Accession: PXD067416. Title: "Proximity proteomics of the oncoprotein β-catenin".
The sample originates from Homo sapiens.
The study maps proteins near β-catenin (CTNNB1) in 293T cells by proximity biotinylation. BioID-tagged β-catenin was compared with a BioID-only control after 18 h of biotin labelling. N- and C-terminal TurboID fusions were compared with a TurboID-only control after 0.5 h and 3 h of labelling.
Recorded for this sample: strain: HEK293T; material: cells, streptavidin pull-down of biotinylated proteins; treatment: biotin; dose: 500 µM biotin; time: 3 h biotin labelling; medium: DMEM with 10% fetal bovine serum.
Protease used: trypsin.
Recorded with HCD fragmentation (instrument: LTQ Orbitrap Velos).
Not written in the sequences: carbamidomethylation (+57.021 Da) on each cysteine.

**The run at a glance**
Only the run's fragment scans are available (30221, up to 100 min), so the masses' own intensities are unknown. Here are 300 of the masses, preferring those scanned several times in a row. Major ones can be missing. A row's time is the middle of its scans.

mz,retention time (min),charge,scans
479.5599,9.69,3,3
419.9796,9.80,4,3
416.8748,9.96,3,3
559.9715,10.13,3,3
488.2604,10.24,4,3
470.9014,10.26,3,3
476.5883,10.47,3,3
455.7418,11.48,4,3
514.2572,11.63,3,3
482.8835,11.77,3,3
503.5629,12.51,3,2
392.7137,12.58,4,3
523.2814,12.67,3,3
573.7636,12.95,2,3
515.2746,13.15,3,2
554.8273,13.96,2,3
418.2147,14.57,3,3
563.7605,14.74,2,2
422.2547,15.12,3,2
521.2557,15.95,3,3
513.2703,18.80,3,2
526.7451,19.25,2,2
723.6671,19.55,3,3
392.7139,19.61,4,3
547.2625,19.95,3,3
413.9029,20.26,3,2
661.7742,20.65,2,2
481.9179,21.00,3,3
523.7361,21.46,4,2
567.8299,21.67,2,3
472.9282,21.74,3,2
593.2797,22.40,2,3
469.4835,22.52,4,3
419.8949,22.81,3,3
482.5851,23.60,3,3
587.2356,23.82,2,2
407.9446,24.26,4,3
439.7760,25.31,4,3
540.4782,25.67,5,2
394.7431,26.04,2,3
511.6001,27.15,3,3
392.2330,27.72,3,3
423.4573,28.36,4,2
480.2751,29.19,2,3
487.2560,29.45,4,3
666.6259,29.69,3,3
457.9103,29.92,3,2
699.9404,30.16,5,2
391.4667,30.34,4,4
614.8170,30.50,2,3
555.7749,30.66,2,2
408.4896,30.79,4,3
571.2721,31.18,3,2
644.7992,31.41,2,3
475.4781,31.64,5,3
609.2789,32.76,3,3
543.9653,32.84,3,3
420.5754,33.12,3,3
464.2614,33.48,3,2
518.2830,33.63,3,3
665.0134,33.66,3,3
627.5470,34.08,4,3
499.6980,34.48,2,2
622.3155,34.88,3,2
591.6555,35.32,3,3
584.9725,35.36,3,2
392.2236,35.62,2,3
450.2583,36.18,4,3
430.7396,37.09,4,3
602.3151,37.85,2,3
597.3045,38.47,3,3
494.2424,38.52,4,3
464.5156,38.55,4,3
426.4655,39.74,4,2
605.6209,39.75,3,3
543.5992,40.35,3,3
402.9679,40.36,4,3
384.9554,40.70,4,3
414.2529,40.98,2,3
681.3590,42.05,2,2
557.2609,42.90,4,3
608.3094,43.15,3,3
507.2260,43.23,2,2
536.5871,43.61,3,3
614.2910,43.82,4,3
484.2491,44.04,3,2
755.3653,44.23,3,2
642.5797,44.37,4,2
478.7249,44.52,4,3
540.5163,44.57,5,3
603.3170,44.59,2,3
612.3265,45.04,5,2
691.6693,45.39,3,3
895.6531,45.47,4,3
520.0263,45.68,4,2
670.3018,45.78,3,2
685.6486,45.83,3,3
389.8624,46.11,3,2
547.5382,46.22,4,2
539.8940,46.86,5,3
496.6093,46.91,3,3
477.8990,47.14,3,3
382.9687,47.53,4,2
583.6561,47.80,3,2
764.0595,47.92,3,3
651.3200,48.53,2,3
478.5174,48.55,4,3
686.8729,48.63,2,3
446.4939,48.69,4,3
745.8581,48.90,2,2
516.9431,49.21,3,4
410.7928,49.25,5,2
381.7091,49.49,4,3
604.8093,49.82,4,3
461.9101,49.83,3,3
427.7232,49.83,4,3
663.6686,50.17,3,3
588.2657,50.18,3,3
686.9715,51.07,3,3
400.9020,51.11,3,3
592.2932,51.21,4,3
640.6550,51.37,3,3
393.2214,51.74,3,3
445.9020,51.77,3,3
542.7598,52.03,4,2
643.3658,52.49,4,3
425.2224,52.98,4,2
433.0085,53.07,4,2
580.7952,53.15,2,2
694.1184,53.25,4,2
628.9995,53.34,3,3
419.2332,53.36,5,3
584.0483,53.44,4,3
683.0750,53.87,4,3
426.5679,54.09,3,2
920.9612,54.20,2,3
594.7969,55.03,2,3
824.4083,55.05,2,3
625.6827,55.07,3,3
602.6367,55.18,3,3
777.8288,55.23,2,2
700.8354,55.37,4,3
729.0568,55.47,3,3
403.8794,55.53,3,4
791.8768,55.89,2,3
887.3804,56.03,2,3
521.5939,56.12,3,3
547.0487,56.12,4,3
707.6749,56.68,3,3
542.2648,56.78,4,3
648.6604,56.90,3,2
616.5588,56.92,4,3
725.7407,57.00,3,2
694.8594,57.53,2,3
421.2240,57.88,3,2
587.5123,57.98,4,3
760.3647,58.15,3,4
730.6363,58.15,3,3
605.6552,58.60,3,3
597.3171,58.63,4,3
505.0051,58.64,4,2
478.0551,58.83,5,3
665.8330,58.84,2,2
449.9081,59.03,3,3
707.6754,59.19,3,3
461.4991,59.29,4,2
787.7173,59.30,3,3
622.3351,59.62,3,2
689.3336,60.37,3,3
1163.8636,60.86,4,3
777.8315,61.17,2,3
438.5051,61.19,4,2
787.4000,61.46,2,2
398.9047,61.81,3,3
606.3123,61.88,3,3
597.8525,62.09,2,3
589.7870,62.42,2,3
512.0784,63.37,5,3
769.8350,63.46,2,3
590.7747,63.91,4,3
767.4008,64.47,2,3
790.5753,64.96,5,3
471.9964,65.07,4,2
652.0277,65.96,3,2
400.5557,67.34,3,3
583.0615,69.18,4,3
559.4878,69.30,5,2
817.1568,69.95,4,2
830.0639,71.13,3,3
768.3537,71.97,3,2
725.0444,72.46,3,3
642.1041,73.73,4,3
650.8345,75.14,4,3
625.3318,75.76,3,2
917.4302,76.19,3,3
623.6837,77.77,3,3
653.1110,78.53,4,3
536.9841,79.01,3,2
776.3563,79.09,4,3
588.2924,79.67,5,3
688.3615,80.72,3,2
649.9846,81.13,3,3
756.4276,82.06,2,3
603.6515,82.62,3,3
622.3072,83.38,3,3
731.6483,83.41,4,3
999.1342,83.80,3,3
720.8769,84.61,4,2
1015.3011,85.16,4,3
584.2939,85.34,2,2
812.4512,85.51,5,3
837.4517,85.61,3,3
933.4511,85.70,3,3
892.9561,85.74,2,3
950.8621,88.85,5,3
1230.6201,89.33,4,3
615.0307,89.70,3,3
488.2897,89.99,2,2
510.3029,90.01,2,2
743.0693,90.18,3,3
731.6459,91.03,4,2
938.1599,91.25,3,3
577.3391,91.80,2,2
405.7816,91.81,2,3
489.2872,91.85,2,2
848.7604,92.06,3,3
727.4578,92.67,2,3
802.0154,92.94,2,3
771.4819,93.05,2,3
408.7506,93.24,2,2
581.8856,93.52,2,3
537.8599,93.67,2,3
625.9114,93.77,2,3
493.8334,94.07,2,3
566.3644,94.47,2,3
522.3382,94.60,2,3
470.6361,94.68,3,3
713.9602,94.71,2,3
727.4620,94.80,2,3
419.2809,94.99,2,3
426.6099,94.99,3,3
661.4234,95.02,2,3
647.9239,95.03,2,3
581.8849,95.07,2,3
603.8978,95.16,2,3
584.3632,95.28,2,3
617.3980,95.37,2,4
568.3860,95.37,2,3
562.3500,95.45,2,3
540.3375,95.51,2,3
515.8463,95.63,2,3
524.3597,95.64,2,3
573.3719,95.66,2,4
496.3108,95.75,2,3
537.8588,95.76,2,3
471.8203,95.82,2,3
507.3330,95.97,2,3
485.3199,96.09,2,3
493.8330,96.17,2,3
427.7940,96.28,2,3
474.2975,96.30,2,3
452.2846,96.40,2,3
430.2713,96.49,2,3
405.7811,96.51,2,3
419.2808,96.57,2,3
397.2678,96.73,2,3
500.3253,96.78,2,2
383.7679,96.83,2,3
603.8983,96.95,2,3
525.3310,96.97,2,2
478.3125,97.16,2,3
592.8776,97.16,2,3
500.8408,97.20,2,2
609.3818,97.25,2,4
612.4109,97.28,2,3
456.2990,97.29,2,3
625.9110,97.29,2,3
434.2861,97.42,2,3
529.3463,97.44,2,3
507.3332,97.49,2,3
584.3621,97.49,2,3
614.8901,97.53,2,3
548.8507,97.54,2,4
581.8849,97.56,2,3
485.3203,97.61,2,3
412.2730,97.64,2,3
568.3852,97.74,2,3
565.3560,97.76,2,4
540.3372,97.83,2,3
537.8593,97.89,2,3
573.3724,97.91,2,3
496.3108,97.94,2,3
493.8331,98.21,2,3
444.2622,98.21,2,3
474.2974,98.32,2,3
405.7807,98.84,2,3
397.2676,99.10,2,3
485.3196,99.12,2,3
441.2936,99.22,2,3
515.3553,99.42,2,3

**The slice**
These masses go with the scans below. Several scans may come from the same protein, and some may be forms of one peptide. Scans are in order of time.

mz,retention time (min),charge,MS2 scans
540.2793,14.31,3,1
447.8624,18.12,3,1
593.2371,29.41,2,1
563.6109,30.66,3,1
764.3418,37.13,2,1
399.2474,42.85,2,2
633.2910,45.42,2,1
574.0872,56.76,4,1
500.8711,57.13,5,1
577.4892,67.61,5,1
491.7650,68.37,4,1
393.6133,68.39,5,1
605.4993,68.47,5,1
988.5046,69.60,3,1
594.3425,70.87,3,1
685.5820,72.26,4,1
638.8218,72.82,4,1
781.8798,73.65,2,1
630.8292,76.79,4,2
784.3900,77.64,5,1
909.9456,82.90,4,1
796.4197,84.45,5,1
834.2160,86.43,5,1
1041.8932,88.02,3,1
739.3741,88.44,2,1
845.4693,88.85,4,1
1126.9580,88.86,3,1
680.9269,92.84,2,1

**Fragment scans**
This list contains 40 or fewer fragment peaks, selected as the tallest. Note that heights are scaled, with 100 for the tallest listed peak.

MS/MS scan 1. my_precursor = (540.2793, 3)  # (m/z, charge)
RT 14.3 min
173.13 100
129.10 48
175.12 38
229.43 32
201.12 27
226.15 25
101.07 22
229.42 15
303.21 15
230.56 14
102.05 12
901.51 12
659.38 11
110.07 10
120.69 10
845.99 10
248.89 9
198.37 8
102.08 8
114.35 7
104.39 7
First choice: TVIEDCNKVQEKR
How sure: strong
Protein: Kinetochore protein Nuf2 (NUF2, Q9BZD4)
Matched peaks:
m/z 173.13: a2
m/z 175.12: y1
m/z 201.12: b2
m/z 101.07: Q immonium
m/z 303.21: y2
m/z 102.05: E immonium
m/z 901.51: y7
m/z 659.38: y5

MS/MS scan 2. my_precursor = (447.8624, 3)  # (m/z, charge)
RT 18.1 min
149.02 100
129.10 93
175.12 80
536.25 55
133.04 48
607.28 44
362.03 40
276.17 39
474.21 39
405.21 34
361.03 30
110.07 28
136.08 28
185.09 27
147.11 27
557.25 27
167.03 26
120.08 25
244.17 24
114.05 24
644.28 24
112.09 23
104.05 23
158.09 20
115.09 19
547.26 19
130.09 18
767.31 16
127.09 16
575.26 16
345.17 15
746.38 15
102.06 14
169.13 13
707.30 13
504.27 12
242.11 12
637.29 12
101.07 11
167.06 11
First choice: RGMETCAMETR
How sure: very strong
Protein: Cleavage stimulation factor subunit 2 tau variant (CSTF2T, Q9H0L4)
Matched peaks:
m/z 175.12: y1
m/z 536.25: y4
m/z 133.04: C(cam) immonium
m/z 607.28: y5
m/z 276.17: y2
m/z 474.21: b4
m/z 405.21: y3
m/z 557.25: b5-18
m/z 112.09: R-17 immonium
m/z 104.05: M immonium
m/z 158.09: y1-17
m/z 547.26: a5
m/z 767.31: y6
m/z 575.26: b5
m/z 345.17: b3
m/z 102.06: E immonium

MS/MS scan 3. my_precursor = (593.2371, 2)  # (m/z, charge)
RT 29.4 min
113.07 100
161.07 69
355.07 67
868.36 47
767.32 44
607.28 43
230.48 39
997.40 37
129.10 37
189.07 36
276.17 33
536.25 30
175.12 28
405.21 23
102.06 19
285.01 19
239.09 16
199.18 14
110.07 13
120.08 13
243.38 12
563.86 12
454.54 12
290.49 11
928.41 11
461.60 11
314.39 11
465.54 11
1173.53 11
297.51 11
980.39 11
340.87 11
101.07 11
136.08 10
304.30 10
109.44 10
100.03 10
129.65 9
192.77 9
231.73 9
Compared with scan 2, this peptide measures about 156.11 Da lighter. The peaks in common include scan 2's y1, y2, y3, y4, y5 and y6. Moved by the same mass: scan 2's b3 to 189.07 (b2 here).
First choice: GMETCAMETR
How sure: very strong
Protein: Cleavage stimulation factor subunit 2 tau variant (CSTF2T, Q9H0L4)
Matched peaks:
m/z 161.07: a2
m/z 868.36: y7
m/z 767.32: y6
m/z 607.28: y5
m/z 997.40: y8
m/z 189.07: b2
m/z 276.17: y2
m/z 536.25: y4
m/z 175.12: y1
m/z 405.21: y3
m/z 102.06: E immonium
m/z 980.39: y8-17

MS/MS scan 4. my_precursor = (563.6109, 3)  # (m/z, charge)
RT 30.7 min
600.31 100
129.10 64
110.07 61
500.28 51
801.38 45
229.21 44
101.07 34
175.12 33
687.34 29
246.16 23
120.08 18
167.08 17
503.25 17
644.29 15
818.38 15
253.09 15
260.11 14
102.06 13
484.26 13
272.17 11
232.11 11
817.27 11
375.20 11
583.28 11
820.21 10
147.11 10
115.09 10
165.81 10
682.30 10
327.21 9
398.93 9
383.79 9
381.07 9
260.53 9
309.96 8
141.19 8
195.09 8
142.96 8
First choice: QMKLCVQNSPQEAR
How sure: very strong
Protein: Cleavage stimulation factor subunit 2 (CSTF2, P33240)
Matched peaks:
m/z 600.31: y5
m/z 801.38: y7
m/z 101.07: a1
m/z 175.12: y1
m/z 687.34: y6
m/z 246.16: y2
m/z 503.25: y4
m/z 644.29: b5-17
m/z 260.11: b2
m/z 102.06: E immonium
m/z 484.26: b4-17
m/z 232.11: a2
m/z 375.20: y3
m/z 583.28: y5-17

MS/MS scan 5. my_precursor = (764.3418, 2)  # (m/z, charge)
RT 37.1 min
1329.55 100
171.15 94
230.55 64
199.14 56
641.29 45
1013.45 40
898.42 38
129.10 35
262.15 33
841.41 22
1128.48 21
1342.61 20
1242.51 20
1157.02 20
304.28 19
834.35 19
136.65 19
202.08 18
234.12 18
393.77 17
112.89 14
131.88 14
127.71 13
First choice: VVSNDDGSISYESR
How sure: strong
Protein: Protein strawberry notch homolog 1 (SBNO1, A3KN83)
Matched peaks:
m/z 1329.55: y12
m/z 171.15: a2
m/z 199.14: b2
m/z 641.29: y5
m/z 1013.45: y9
m/z 898.42: y8
m/z 262.15: y2
m/z 841.41: y7
m/z 1128.48: y10
m/z 1242.51: y11
m/z 202.08: int. SN

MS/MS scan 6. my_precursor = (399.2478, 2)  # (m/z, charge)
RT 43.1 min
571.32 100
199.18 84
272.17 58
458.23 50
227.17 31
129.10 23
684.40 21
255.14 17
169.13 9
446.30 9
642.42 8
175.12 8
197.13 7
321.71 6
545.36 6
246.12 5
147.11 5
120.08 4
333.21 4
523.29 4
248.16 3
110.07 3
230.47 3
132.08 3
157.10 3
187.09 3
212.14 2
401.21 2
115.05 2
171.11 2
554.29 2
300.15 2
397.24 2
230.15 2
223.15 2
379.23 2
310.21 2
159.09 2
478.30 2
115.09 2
First choice: LLIGEPR
How sure: very strong
Protein: Cleavage stimulation factor subunit 2 tau variant (CSTF2T, Q9H0L4)
Matched peaks:
m/z 571.32: y5
m/z 199.18: a2
m/z 272.17: y2
m/z 458.23: y4
m/z 227.17: b2
m/z 684.40: y6
m/z 255.14: y2-17
m/z 175.12: y1
m/z 401.21: y3
m/z 171.11: int. IG
m/z 554.29: y5-17
m/z 300.15: int. IGE
Another precursor seems to contribute: GVPVISVK (2+, m/z 399.76): y1 147.11, b2 157.10, y3 333.21, y4 446.30, y5 545.36, y6 642.42

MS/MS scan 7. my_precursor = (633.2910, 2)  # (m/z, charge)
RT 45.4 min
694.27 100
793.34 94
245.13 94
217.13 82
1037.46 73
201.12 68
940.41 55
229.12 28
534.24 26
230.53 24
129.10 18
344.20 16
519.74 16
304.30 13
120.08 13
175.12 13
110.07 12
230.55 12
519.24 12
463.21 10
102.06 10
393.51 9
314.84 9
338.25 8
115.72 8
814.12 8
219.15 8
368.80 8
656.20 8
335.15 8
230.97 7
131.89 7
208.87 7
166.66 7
First choice: VEPFVCAQCR
How sure: very strong
Protein: Transcriptional repressor p66-beta (GATAD2B, Q8WXI9)
Matched peaks:
m/z 694.27: y5
m/z 793.34: y6
m/z 245.13: int. PF
m/z 217.13: int. PF-28
m/z 1037.46: y8
m/z 201.12: a2
m/z 940.41: y7
m/z 229.12: b2
m/z 534.24: y4
m/z 344.20: int. PFV
m/z 120.08: F immonium
m/z 175.12: y1
m/z 519.24: y8^2
m/z 463.21: y3
m/z 102.06: E immonium
m/z 335.15: y2

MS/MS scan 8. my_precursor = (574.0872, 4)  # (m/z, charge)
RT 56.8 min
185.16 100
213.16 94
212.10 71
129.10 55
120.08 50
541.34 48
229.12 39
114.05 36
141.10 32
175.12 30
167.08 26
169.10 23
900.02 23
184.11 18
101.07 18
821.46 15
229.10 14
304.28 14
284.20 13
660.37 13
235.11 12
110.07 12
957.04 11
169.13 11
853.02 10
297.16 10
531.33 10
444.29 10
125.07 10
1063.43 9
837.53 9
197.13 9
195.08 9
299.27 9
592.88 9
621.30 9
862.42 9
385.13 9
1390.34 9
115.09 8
First choice: VIAPNPAQLQGQRGPPKPGLVR
How sure: strong
Protein: Transcriptional repressor p66-beta (GATAD2B, Q8WXI9)
Matched peaks:
m/z 185.16: a2
m/z 213.16: b2
m/z 541.34: y5
m/z 175.12: y1
m/z 900.02: y17^2
m/z 101.07: Q immonium
m/z 284.20: b3
m/z 957.04: y18^2
m/z 297.16: int. PAQ
m/z 444.29: y4

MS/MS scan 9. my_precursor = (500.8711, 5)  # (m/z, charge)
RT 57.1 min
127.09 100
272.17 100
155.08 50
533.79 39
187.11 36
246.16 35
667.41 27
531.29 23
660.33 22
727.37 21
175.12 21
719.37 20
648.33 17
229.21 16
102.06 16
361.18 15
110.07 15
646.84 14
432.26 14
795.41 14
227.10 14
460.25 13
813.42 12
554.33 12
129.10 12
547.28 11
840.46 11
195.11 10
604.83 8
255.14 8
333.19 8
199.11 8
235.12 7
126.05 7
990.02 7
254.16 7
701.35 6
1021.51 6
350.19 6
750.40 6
First choice: GPPPHELRGGPLPEPRPLMAEPR
How sure: strong
Protein: Cleavage stimulation factor subunit 2 (CSTF2, P33240)
Matched peaks:
m/z 127.09: a2
m/z 272.17: y2
m/z 155.08: b2
m/z 533.79: y9^2
m/z 175.12: y1
m/z 102.06: E immonium
m/z 110.07: H immonium
m/z 646.84: y11^2
m/z 795.41: y7-18
m/z 227.10: int. PE
m/z 813.42: y7
m/z 195.11: int. PP
m/z 604.83: b12^2
m/z 255.14: y2-17
m/z 199.11: int. PE-28
m/z 235.12: int. PH
m/z 254.16: y2-18
m/z 750.40: y20^3
Another precursor seems to contribute: SGKAPILIATDVASR (3+, m/z 500.29): y3 333.19, y4 432.26, y5 547.28, b6 554.33, y6 648.33, b7 667.41, y7 719.37

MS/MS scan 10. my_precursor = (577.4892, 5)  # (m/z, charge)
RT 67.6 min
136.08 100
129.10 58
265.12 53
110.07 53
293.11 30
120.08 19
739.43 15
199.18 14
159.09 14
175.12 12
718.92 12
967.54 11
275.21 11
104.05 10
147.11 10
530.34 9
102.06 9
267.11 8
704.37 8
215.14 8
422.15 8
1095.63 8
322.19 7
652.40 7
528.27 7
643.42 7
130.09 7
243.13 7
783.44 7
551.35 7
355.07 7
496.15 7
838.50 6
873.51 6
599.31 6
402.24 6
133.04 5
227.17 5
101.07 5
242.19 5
First choice: LREEAHNMGTIHMSEICTELKNLR as its M+1 isotope
How sure: moderate
Could also be: LREEAHN(+0.98)MGTIHMSEICTELKNLR (very weak)
Protein: WW domain-containing adapter protein with coiled-coil (WAC, Q9BTA9)
Matched peaks, taking the likeliest candidate:
m/z 110.07: H immonium
m/z 175.12: y1
m/z 104.05: M immonium
m/z 530.34: y4
m/z 102.06: E immonium
m/z 528.27: b4
m/z 643.42: y5
m/z 873.51: y7
m/z 599.31: b5
m/z 402.24: y3
m/z 133.04: C(cam) immonium

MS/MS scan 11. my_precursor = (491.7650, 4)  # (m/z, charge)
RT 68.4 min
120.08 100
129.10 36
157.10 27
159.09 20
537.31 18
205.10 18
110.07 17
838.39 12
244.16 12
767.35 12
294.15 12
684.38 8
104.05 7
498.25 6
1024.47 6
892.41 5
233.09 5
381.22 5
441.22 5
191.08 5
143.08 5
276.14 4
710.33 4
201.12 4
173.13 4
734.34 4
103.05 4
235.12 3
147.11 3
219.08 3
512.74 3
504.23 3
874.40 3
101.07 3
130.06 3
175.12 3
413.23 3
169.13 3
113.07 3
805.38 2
First choice: LKDLSRFDASFFGVHPK
How sure: strong
Protein: Fatty acid synthase (FASN, P49327)
Matched peaks:
m/z 120.08: F immonium
m/z 129.10: y1-18
m/z 157.10: int. GV
m/z 537.31: y5
m/z 110.07: H immonium
m/z 244.16: y2
m/z 294.15: int. GVH
m/z 684.38: y6
m/z 381.22: y3
m/z 441.22: int. FGVH
m/z 201.12: int. LS
m/z 173.13: int. LS-28
m/z 235.12: int. HP
m/z 147.11: y1
Another precursor seems to contribute: TMSMWAGPDHWR (3+, m/z 492.22): y1 175.12, b2 233.09, y3 498.25, y5 710.33, y6 767.35, y7 838.39, y8 1024.47

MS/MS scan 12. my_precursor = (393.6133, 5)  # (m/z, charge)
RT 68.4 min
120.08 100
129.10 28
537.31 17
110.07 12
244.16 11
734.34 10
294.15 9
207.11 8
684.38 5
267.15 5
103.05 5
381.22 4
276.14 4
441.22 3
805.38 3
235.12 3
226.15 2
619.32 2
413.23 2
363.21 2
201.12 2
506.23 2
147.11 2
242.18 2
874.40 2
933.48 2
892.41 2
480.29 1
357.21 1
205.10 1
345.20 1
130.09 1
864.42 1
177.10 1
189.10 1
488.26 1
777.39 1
Same neutral mass as scan 11, in a different charge state and at about the same time. The peaks in common include scan 11's y1, y2, y3, y5 and y6.
First choice: LKDLSRFDASFFGVHPK
How sure: very strong
Protein: Fatty acid synthase (FASN, P49327)
Matched peaks:
m/z 120.08: F immonium
m/z 129.10: y1-18
m/z 537.31: y5
m/z 110.07: H immonium
m/z 244.16: y2
m/z 294.15: int. GVH
m/z 684.38: y6
m/z 381.22: y3
m/z 441.22: int. FGVH
m/z 235.12: int. HP
m/z 226.15: y2-18
m/z 363.21: y3-18
m/z 201.12: int. LS
m/z 506.23: int. SRFD
m/z 147.11: y1
m/z 242.18: b2
m/z 480.29: y4
m/z 357.21: b3
m/z 205.10: int. FG
m/z 130.09: y1-17
m/z 177.10: int. FG-28
m/z 488.26: b8^2

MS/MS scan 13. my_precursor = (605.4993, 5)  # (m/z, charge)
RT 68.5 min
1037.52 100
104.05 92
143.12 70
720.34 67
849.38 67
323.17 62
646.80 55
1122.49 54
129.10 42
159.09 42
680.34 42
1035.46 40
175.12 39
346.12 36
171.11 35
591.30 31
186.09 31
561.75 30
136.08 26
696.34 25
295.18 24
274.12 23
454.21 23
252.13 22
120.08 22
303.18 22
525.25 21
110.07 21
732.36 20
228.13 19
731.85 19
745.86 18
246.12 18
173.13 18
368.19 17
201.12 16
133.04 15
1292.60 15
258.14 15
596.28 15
First choice: GQCIKEAHLPPGAMAAVGLSWEECKQR
How sure: very strong
Protein: Fatty acid synthase (FASN, P49327)
Matched peaks:
m/z 1037.52: b9
m/z 104.05: M immonium
m/z 143.12: int. AV-28
m/z 720.34: y5
m/z 849.38: y6
m/z 323.17: int. PPGA
m/z 646.80: y10^2
m/z 1122.49: y8
m/z 159.09: W immonium
m/z 680.34: b13^2
m/z 1035.46: y7
m/z 175.12: y1
m/z 346.12: b3
m/z 171.11: int. AV
m/z 591.30: y4
m/z 186.09: b2
m/z 561.75: y8^2
m/z 696.34: y11^2
m/z 274.12: int. CI
m/z 454.21: b8-17^2
m/z 252.13: int. PPG
m/z 303.18: y2
m/z 525.25: int. PPGAMA
m/z 110.07: H immonium
m/z 732.36: y12^2+i
m/z 228.13: int. AVG
m/z 731.85: y12^2
m/z 745.86: b14^2
m/z 246.12: int. CI-28
m/z 173.13: int. LS-28
m/z 201.12: int. LS
m/z 133.04: C(cam) immonium
m/z 1292.60: y10
m/z 258.14: int. KE

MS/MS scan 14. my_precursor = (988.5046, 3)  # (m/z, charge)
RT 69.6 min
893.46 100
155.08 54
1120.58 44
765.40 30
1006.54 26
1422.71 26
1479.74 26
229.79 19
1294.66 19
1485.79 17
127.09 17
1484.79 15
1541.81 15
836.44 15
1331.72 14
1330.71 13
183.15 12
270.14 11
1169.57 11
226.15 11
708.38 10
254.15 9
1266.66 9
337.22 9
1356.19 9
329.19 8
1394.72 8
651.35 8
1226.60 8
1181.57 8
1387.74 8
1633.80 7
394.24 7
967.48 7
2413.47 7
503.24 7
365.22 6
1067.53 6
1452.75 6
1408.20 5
First choice: GPVPSSRGPMTGGIQGPGPINIGAGGPPQGPR
How sure: strong
Protein: Cleavage stimulation factor subunit 2 tau variant (CSTF2T, Q9H0L4)
Matched peaks:
m/z 893.46: y10
m/z 155.08: b2
m/z 1120.58: y12
m/z 765.40: y8
m/z 1006.54: y11
m/z 1422.71: b15
m/z 1479.74: b16
m/z 1294.66: b14
m/z 1485.79: y16+i
m/z 127.09: a2
m/z 1484.79: y16
m/z 1541.81: y17
m/z 836.44: y9
m/z 1331.72: y14+i
m/z 1330.71: y14
m/z 226.15: a3
m/z 708.38: y7
m/z 254.15: b3
m/z 1266.66: a14
m/z 329.19: y3
m/z 1394.72: a15
m/z 651.35: y6
m/z 1181.57: b13
m/z 1387.74: y15
m/z 1633.80: b18
m/z 365.22: int. PGPI
m/z 1067.53: b11

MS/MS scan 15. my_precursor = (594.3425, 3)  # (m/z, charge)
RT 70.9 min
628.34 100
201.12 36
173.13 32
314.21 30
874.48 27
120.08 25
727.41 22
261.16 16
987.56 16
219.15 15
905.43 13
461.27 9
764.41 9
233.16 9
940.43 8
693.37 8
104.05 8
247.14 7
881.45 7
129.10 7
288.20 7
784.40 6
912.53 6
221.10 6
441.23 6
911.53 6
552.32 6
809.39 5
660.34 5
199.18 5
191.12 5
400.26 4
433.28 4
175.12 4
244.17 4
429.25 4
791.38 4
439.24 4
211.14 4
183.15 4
First choice: LSLNAELQLDRQKPR
How sure: strong
Protein: Integrin alpha-IIb (ITGA2B, P08514)
Matched peaks:
m/z 201.12: b2
m/z 173.13: a2
m/z 314.21: b3
m/z 912.53: y7
m/z 400.26: y3
m/z 175.12: y1

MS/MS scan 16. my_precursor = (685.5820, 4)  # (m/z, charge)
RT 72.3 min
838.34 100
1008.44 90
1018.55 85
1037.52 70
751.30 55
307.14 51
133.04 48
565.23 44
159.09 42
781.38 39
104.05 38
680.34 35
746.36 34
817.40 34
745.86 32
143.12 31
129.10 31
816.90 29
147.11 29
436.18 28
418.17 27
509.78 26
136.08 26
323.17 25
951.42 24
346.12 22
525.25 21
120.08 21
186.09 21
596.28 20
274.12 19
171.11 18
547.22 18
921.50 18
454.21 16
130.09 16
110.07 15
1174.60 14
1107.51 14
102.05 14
Relative to scan 13, the neutral mass is about 284.16 Da lighter. Recurring here: that scan's b2, b3, b9, b13^2 and b14^2. Moved by the same mass: scan 13's y4 to 307.14 (y2 here), y5 to 436.18 (y3 here), y6 to 565.23 (y4 here), y7 to 751.30 (y5 here), y8 to 838.34 (y6 here).
First choice: GQCIKEAHLPPGAMAAVGLSWEECK
How sure: very strong
Protein: Fatty acid synthase (FASN, P49327)
Matched peaks:
m/z 838.34: y6
m/z 1008.44: y8
m/z 1037.52: b9
m/z 751.30: y5
m/z 307.14: y2
m/z 133.04: C(cam) immonium
m/z 565.23: y4
m/z 159.09: W immonium
m/z 781.38: b15^2
m/z 104.05: M immonium
m/z 680.34: b13^2
m/z 746.36: b14^2+i
m/z 817.40: b16^2+i
m/z 745.86: b14^2
m/z 143.12: int. AV-28
m/z 129.10: y1-18
m/z 816.90: b16^2
m/z 147.11: y1
m/z 436.18: y3
m/z 418.17: y3-18
m/z 323.17: int. PPGA
m/z 951.42: y7
m/z 346.12: b3
m/z 525.25: int. PPGAMA
m/z 186.09: b2
m/z 274.12: int. SW
m/z 171.11: int. AV
m/z 547.22: y4-18
m/z 454.21: b8-17^2
m/z 130.09: y1-17
m/z 110.07: H immonium
m/z 1107.51: y9
m/z 102.05: E immonium

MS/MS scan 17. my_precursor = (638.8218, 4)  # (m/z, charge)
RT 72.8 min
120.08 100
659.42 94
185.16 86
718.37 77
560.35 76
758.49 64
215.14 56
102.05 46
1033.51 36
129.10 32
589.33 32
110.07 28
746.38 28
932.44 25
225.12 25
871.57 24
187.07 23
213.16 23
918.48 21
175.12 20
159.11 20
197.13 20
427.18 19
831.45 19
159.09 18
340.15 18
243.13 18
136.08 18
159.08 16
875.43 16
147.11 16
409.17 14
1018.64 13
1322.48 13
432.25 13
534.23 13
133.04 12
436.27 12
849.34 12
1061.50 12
First choice: VIDRFDEGEDGEGDFLVVGSIRK
How sure: very strong
Protein: Protein AATF (AATF, Q9NY61)
Matched peaks:
m/z 120.08: F immonium
m/z 659.42: y6
m/z 185.16: a2
m/z 560.35: y5
m/z 758.49: y7
m/z 102.05: E immonium
m/z 129.10: y1-18
m/z 746.38: b6
m/z 932.44: b8
m/z 871.57: y8
m/z 187.07: int. EG
m/z 213.16: b2
m/z 159.08: int. EG-28
m/z 875.43: b7
m/z 147.11: y1
m/z 1018.64: y9
m/z 534.23: int. DRFD

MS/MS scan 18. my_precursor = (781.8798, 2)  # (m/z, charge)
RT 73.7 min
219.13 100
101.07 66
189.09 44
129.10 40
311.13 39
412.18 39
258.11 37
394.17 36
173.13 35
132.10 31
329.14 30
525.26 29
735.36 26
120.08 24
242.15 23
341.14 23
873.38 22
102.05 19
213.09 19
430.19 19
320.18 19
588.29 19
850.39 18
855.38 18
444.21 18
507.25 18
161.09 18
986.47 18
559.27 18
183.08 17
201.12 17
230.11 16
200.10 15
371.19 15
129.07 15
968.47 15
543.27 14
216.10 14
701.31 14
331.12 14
First choice: EAQTLDSQIQETSI
How sure: very strong
Protein: Microtubule-associated protein 4 (MAP4, P27816)
Matched peaks:
m/z 219.13: y2
m/z 101.07: Q immonium
m/z 189.09: int. TS
m/z 311.13: b3-18
m/z 412.18: b4-18
m/z 258.11: int. QE
m/z 132.10: y1
m/z 329.14: b3
m/z 525.26: b5-18
m/z 242.15: int. QI
m/z 102.05: a1
m/z 430.19: b4
m/z 320.18: y3
m/z 855.38: b8-18
m/z 444.21: int. LDSQ
m/z 161.09: int. TS-28
m/z 986.47: b9
m/z 559.27: y5-18
m/z 183.08: b2-18
m/z 201.12: y2-18
m/z 230.11: int. QT
m/z 200.10: int. AQ
m/z 371.19: int. IQE
m/z 968.47: b9-18
m/z 543.27: b5
m/z 216.10: int. SQ
m/z 331.12: int. DSQ

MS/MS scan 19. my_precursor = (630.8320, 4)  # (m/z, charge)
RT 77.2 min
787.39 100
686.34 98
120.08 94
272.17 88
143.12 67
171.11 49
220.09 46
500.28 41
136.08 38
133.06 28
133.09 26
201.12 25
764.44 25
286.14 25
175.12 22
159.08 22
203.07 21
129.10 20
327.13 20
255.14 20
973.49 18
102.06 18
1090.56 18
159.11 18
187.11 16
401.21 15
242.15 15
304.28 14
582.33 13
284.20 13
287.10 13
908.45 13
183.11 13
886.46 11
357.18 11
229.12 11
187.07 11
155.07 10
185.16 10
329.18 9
First choice: GLLGDAPNDPRGGTLLSVTGEVEPR
How sure: strong
Protein: Cleavage stimulation factor subunit 2 (CSTF2, P33240) (or a close relative)
Matched peaks:
m/z 787.39: y7
m/z 686.34: y6
m/z 272.17: y2
m/z 143.12: a2
m/z 171.11: b2
m/z 500.28: y4
m/z 201.12: int. LS
m/z 286.14: int. LGD
m/z 175.12: y1
m/z 159.08: int. GT
m/z 327.13: int. PND
m/z 255.14: y2-17
m/z 973.49: y9
m/z 102.06: E immonium
m/z 159.11: int. SV-28
m/z 187.11: int. SV
m/z 401.21: y3
m/z 582.33: int. PRGGTL
m/z 284.20: b3
m/z 183.11: int. LS-18
m/z 886.46: y8
m/z 357.18: int. LGDA
m/z 229.12: int. EV
m/z 187.07: int. DA
m/z 329.18: int. GGTL

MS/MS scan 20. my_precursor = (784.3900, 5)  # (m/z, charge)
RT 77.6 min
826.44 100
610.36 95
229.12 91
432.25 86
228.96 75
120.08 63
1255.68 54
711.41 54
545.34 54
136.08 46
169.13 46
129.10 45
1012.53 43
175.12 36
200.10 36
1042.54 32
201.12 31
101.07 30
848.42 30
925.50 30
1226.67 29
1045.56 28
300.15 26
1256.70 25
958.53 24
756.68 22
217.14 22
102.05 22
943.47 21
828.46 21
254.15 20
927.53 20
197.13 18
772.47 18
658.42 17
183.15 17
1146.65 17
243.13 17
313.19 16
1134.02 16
First choice: LDAPVDYFYRPETQHREGYNNPPISGENLIGLSR
How sure: strong
Protein: General transcription factor 3C polypeptide 5 (GTF3C5, Q9Y5Q8)
Matched peaks:
m/z 229.12: b2
m/z 432.25: y4
m/z 120.08: F immonium
m/z 1255.68: y12
m/z 545.34: y5
m/z 136.08: Y immonium
m/z 169.13: int. PV-28
m/z 175.12: y1
m/z 201.12: a2
m/z 101.07: Q immonium
m/z 1045.56: y10
m/z 300.15: b3
m/z 958.53: y9
m/z 102.05: E immonium
m/z 197.13: int. PV
m/z 772.47: y7
m/z 658.42: y6

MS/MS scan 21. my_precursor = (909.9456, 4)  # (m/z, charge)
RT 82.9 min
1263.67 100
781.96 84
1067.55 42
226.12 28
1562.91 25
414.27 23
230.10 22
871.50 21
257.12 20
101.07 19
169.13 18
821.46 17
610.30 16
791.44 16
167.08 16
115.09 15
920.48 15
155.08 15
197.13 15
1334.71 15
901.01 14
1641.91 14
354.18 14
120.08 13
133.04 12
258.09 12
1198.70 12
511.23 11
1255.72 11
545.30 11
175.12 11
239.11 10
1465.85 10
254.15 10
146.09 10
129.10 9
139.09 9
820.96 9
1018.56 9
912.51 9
First choice: CPPGVVPACHNSKDTVTISGPQAPVFEFVEQLR
How sure: strong
Protein: Fatty acid synthase (FASN, P49327)
Matched peaks:
m/z 1263.67: y10
m/z 1067.55: y8
m/z 230.10: a2
m/z 101.07: Q immonium
m/z 610.30: b6
m/z 791.44: y6
m/z 920.48: y7
m/z 1334.71: y11
m/z 120.08: F immonium
m/z 133.04: a1
m/z 258.09: b2
m/z 511.23: b5
m/z 545.30: y4
m/z 175.12: y1
m/z 254.15: int. PGV
Another precursor seems to contribute: QQPPLGPSSSLLSLPGLK (2+, m/z 910.02): b2 257.12, b3 354.18, y4 414.27, y12 1198.70, y13 1255.72, y15 1465.85, y16 1562.91

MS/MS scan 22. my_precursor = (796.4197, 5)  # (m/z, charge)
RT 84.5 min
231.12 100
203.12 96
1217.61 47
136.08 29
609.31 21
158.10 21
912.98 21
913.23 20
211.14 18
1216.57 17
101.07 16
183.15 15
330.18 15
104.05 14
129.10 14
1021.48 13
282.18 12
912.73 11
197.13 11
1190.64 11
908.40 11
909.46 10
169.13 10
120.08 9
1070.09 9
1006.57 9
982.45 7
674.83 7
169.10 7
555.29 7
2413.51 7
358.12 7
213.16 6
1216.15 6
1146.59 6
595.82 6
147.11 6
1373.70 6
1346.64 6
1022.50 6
First choice: MVVPLACLLTPLKERPDLPPVQYEPVLCSRPTCK as its M+1 isotope
How sure: moderate
Could also be: MVVPLACLLTPLKERPDLPPVQ(+0.98)YEPVLCSRPTCK (very weak)
Protein: Protein transport protein Sec23B (SEC23B, Q15437)
Matched peaks, taking the likeliest candidate:
m/z 231.12: b2
m/z 203.12: a2
m/z 1217.61: y10
m/z 136.08: Y immonium
m/z 609.31: y10^2
m/z 211.14: int. PL
m/z 101.07: Q immonium
m/z 183.15: int. PL-28
m/z 330.18: b3
m/z 104.05: M immonium
m/z 129.10: y1-18
m/z 1021.48: y8
m/z 282.18: int. PLA
m/z 197.13: int. VP
m/z 1190.64: b31^3
m/z 908.40: y7
m/z 169.13: int. VP-28
m/z 555.29: int. PLACL
m/z 213.16: int. VL
m/z 1146.59: y29^3
m/z 147.11: y1
m/z 1346.64: y11

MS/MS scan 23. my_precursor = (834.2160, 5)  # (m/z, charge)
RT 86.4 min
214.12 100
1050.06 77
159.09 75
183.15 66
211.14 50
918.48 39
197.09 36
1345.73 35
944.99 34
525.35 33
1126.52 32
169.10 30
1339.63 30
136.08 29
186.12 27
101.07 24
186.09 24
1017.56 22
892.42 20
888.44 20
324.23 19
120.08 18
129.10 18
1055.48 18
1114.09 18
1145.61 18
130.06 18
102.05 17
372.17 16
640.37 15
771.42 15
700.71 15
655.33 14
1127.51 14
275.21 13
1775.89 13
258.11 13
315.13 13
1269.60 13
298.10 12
First choice: VNPSQTHNNLYAWGQETGAPILTDDVSLQVFMDHLKK
How sure: strong
Protein: Protein transport protein Sec23B (SEC23B, Q15437)
Matched peaks:
m/z 214.12: b2
m/z 1050.06: y18^2
m/z 159.09: W immonium
m/z 183.15: int. PI-28
m/z 211.14: int. PI
m/z 918.48: y7
m/z 197.09: b2-17
m/z 1345.73: y11
m/z 944.99: y16^2
m/z 525.35: y4
m/z 169.10: int. AP
m/z 1339.63: b12
m/z 136.08: Y immonium
m/z 186.12: a2
m/z 101.07: Q immonium
m/z 186.09: int. GQ
m/z 1017.56: y8
m/z 888.44: y15^2
m/z 324.23: int. PIL
m/z 120.08: F immonium
m/z 129.10: y1-18
m/z 1114.09: y20^2
m/z 1145.61: y9
m/z 102.05: E immonium
m/z 372.17: int. WGQ
m/z 640.37: y5
m/z 771.42: y6
m/z 655.33: int. PILTDD
m/z 275.21: y2
m/z 1775.89: y15
m/z 258.11: int. QE
m/z 315.13: int. GQE

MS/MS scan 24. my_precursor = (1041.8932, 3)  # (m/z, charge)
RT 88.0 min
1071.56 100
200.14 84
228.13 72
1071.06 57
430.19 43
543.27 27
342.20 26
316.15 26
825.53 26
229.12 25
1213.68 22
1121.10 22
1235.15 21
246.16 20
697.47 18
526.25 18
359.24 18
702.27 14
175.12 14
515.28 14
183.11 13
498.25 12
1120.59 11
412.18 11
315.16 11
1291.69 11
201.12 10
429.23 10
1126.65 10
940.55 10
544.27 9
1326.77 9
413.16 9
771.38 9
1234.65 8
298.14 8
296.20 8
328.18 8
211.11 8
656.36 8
First choice: NLSDLIDLVPSLCEDLLSSVDQPLKIAR
How sure: very strong
Protein: F-actin-capping protein subunit beta (CAPZB, P47756)
Matched peaks:
m/z 1071.56: y19^2+i
m/z 200.14: a2
m/z 228.13: b2
m/z 1071.06: y19^2
m/z 430.19: b4
m/z 543.27: b5
m/z 342.20: int. DLI
m/z 316.15: int. LSD
m/z 825.53: y7
m/z 229.12: int. DL
m/z 1213.68: y11
m/z 1121.10: y20^2+i
m/z 1235.15: y22^2+i
m/z 246.16: y2
m/z 697.47: y6
m/z 526.25: b5-17
m/z 359.24: y3
m/z 702.27: int. PSLCED
m/z 175.12: y1
m/z 515.28: a5
m/z 183.11: int. LS-18
m/z 1120.59: y20^2
m/z 412.18: b4-18
m/z 315.16: b3
m/z 201.12: int. LS
m/z 429.23: int. LSDL
m/z 1126.65: y10
m/z 940.55: y8
m/z 1326.77: y12
m/z 413.16: b4-17
m/z 771.38: b7
m/z 1234.65: y22^2
m/z 298.14: b3-17
m/z 328.18: int. DLV
m/z 211.11: b2-17
m/z 656.36: b6

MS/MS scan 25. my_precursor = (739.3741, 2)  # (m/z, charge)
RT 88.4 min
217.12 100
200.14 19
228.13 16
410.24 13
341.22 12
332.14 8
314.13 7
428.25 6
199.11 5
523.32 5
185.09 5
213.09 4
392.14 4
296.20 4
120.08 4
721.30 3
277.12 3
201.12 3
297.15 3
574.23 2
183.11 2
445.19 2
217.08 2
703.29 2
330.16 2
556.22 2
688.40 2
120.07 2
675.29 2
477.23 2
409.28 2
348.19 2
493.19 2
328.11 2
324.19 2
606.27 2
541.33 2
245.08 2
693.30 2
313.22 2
First choice: NLLSLFEDTLDPT
How sure: very strong
Protein: Membrane-associated tyrosine- and threonine-specific cdc2-inhibitory kinase (PKMYT1, Q99640)
Matched peaks:
m/z 217.12: y2
m/z 200.14: a2
m/z 228.13: b2
m/z 410.24: b4-18
m/z 341.22: b3
m/z 332.14: y3
m/z 314.13: y3-18
m/z 428.25: b4
m/z 199.11: y2-18
m/z 523.32: b5-18
m/z 185.09: int. DP-28
m/z 213.09: int. DP
m/z 392.14: int. FED
m/z 120.08: F immonium
m/z 277.12: int. FE
m/z 201.12: int. LS
m/z 183.11: int. LS-18
m/z 445.19: int. DTLD
m/z 217.08: int. DT
m/z 330.16: int. DTL
m/z 688.40: b6
m/z 120.07: y1
m/z 477.23: int. SLFE
m/z 348.19: int. SLF
m/z 493.19: int. FEDT
m/z 324.19: b3-17
m/z 541.33: b5
m/z 245.08: int. ED
m/z 313.22: a3

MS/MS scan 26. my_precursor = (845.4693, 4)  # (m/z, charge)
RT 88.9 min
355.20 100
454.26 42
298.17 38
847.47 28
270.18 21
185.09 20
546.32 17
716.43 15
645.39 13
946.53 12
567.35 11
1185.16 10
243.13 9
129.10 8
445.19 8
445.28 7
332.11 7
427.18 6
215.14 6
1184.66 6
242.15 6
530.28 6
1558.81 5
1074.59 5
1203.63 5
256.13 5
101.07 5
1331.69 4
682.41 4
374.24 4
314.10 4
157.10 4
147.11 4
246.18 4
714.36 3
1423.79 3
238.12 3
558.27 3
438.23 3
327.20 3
First choice: (+42.01)-AALGVLESDLPSAVTLLKNLQEQVMAVTAQVK
How sure: very strong
Protein: Neuroguidin (NGDN, Q8NEJ9)
Matched peaks:
m/z 355.20: b4
m/z 454.26: b5
m/z 298.17: b3
m/z 847.47: y8
m/z 270.18: a3
m/z 185.09: b2
m/z 546.32: y5
m/z 716.43: y7
m/z 645.39: y6
m/z 946.53: y9
m/z 567.35: b6
m/z 1185.16: y22^2+i
m/z 243.13: int. LE
m/z 129.10: y1-18
m/z 445.19: int. LESD
m/z 445.28: y4
m/z 332.11: int. ESD
m/z 215.14: int. TL
m/z 1184.66: y22^2
m/z 242.15: int. LQ
m/z 1558.81: y14
m/z 1074.59: y10
m/z 1203.63: y11
m/z 256.13: int. PSA
m/z 101.07: Q immonium
m/z 1331.69: y12
m/z 374.24: y3
m/z 314.10: int. ESD-18
m/z 157.10: a2
m/z 147.11: y1
m/z 246.18: y2
m/z 238.12: int. PSA-18
m/z 327.20: a4

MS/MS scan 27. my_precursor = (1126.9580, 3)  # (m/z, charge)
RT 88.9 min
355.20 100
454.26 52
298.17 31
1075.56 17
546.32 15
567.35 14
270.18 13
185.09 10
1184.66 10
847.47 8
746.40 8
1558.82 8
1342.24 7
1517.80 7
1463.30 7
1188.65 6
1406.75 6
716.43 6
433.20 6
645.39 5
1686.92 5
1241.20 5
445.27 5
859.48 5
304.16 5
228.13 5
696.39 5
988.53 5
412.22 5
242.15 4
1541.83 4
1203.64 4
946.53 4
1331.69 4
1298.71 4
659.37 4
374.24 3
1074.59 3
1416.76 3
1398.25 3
The same neutral mass as scan 26, at another charge and at about the same time. Shared peaks include that scan's y7, y8, y9, y10, y11, y12, y14 and y22^2.
First choice: (+42.01)-AALGVLESDLPSAVTLLKNLQEQVMAVTAQVK
How sure: very strong
Protein: Neuroguidin (NGDN, Q8NEJ9)
Matched peaks:
m/z 355.20: b4
m/z 454.26: b5
m/z 298.17: b3
m/z 546.32: y5
m/z 567.35: b6
m/z 270.18: a3
m/z 185.09: b2
m/z 1184.66: y22^2
m/z 847.47: y8
m/z 1558.82: y14
m/z 1342.24: y25^2
m/z 1463.30: y27^2
m/z 1406.75: y26^2
m/z 716.43: y7
m/z 645.39: y6
m/z 1686.92: y15
m/z 1241.20: y23^2
m/z 445.27: y4
m/z 228.13: int. NL
m/z 696.39: b7
m/z 242.15: int. LQ
m/z 1203.64: y11
m/z 946.53: y9
m/z 1331.69: y12
m/z 1298.71: y24^2
m/z 374.24: y3
m/z 1074.59: y10
m/z 1398.25: y26-17^2

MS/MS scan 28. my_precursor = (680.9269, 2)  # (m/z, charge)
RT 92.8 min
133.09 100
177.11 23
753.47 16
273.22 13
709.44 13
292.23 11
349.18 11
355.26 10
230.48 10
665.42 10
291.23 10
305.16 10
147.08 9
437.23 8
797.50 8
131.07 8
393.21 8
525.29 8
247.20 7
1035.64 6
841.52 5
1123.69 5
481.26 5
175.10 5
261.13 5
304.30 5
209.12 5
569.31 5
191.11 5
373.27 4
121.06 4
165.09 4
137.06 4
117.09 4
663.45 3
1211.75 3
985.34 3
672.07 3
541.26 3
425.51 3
First choice: not identified

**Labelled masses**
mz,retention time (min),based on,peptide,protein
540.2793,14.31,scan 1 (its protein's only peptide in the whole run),TVIEDCNKVQEKR,NUF2 (rests on one peptide)
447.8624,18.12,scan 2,RGMETCAMETR,CSTF2T
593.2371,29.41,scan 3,GMETCAMETR,CSTF2T
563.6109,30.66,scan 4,QMKLCVQNSPQEAR,CSTF2
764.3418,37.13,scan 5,VVSNDDGSISYESR,SBNO1
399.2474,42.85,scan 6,LLIGEPR,CSTF2T
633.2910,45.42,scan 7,VEPFVCAQCR,GATAD2B
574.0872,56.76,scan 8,VIAPNPAQLQGQRGPPKPGLVR,GATAD2B
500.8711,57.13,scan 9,GPPPHELRGGPLPEPRPLMAEPR,CSTF2
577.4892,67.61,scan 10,LREEAHNMGTIHMSEICTELKNLR as its M+1 isotope (uncertain),WAC
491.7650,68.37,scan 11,LKDLSRFDASFFGVHPK,FASN
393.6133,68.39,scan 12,LKDLSRFDASFFGVHPK,FASN
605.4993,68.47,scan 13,GQCIKEAHLPPGAMAAVGLSWEECKQR,FASN
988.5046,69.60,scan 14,GPVPSSRGPMTGGIQGPGPINIGAGGPPQGPR,CSTF2T
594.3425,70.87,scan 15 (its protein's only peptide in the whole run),LSLNAELQLDRQKPR,ITGA2B (rests on one peptide)
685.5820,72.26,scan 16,GQCIKEAHLPPGAMAAVGLSWEECK,FASN
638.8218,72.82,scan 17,VIDRFDEGEDGEGDFLVVGSIRK,AATF
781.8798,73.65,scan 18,EAQTLDSQIQETSI,MAP4
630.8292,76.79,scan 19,GLLGDAPNDPRGGTLLSVTGEVEPR,CSTF2 (or a close relative)
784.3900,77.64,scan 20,LDAPVDYFYRPETQHREGYNNPPISGENLIGLSR,GTF3C5
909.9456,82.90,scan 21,CPPGVVPACHNSKDTVTISGPQAPVFEFVEQLR,FASN
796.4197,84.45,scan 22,MVVPLACLLTPLKERPDLPPVQYEPVLCSRPTCK as its M+1 isotope (uncertain),SEC23B
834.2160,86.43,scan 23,VNPSQTHNNLYAWGQETGAPILTDDVSLQVFMDHLKK,SEC23B
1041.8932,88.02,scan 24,NLSDLIDLVPSLCEDLLSSVDQPLKIAR,CAPZB
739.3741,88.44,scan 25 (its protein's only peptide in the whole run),NLLSLFEDTLDPT,PKMYT1 (rests on one peptide)
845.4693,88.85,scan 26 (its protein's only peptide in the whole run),(+42.01)-AALGVLESDLPSAVTLLKNLQEQVMAVTAQVK,NGDN (rests on one peptide)
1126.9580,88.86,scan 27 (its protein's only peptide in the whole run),(+42.01)-AALGVLESDLPSAVTLLKNLQEQVMAVTAQVK,NGDN (rests on one peptide)
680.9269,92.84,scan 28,unknown,-

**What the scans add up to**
- Scans 2, 3, 6 and 14: 4 peptides of Cleavage stimulation factor subunit 2 tau variant (CSTF2T, Q9H0L4). These scans cover residues 390-396, 436-446 and 462-493 of its 616 residues.
- Scans 4, 9 and 19: 3 peptides of Cleavage stimulation factor subunit 2 (CSTF2, P33240). These scans cover residues 146-159, 320-344 and 366-388 of its 577 residues. 1 of the peptides could also come from a close relative.
- Scans 7 and 8: 2 peptides of Transcriptional repressor p66-beta (GATAD2B, Q8WXI9). These scans cover residues 265-286 and 415-424 of its 593 residues.
- Scans 11, 12, 13, 16 and 21: 4 peptides of Fatty acid synthase (FASN, P49327). These scans cover residues 54-70 and 607-666 of its 2511 residues.
- Scans 22 and 23: 2 peptides of Protein transport protein Sec23B (SEC23B, Q15437). These scans cover residues 34-67 and 724-760 of its 767 residues.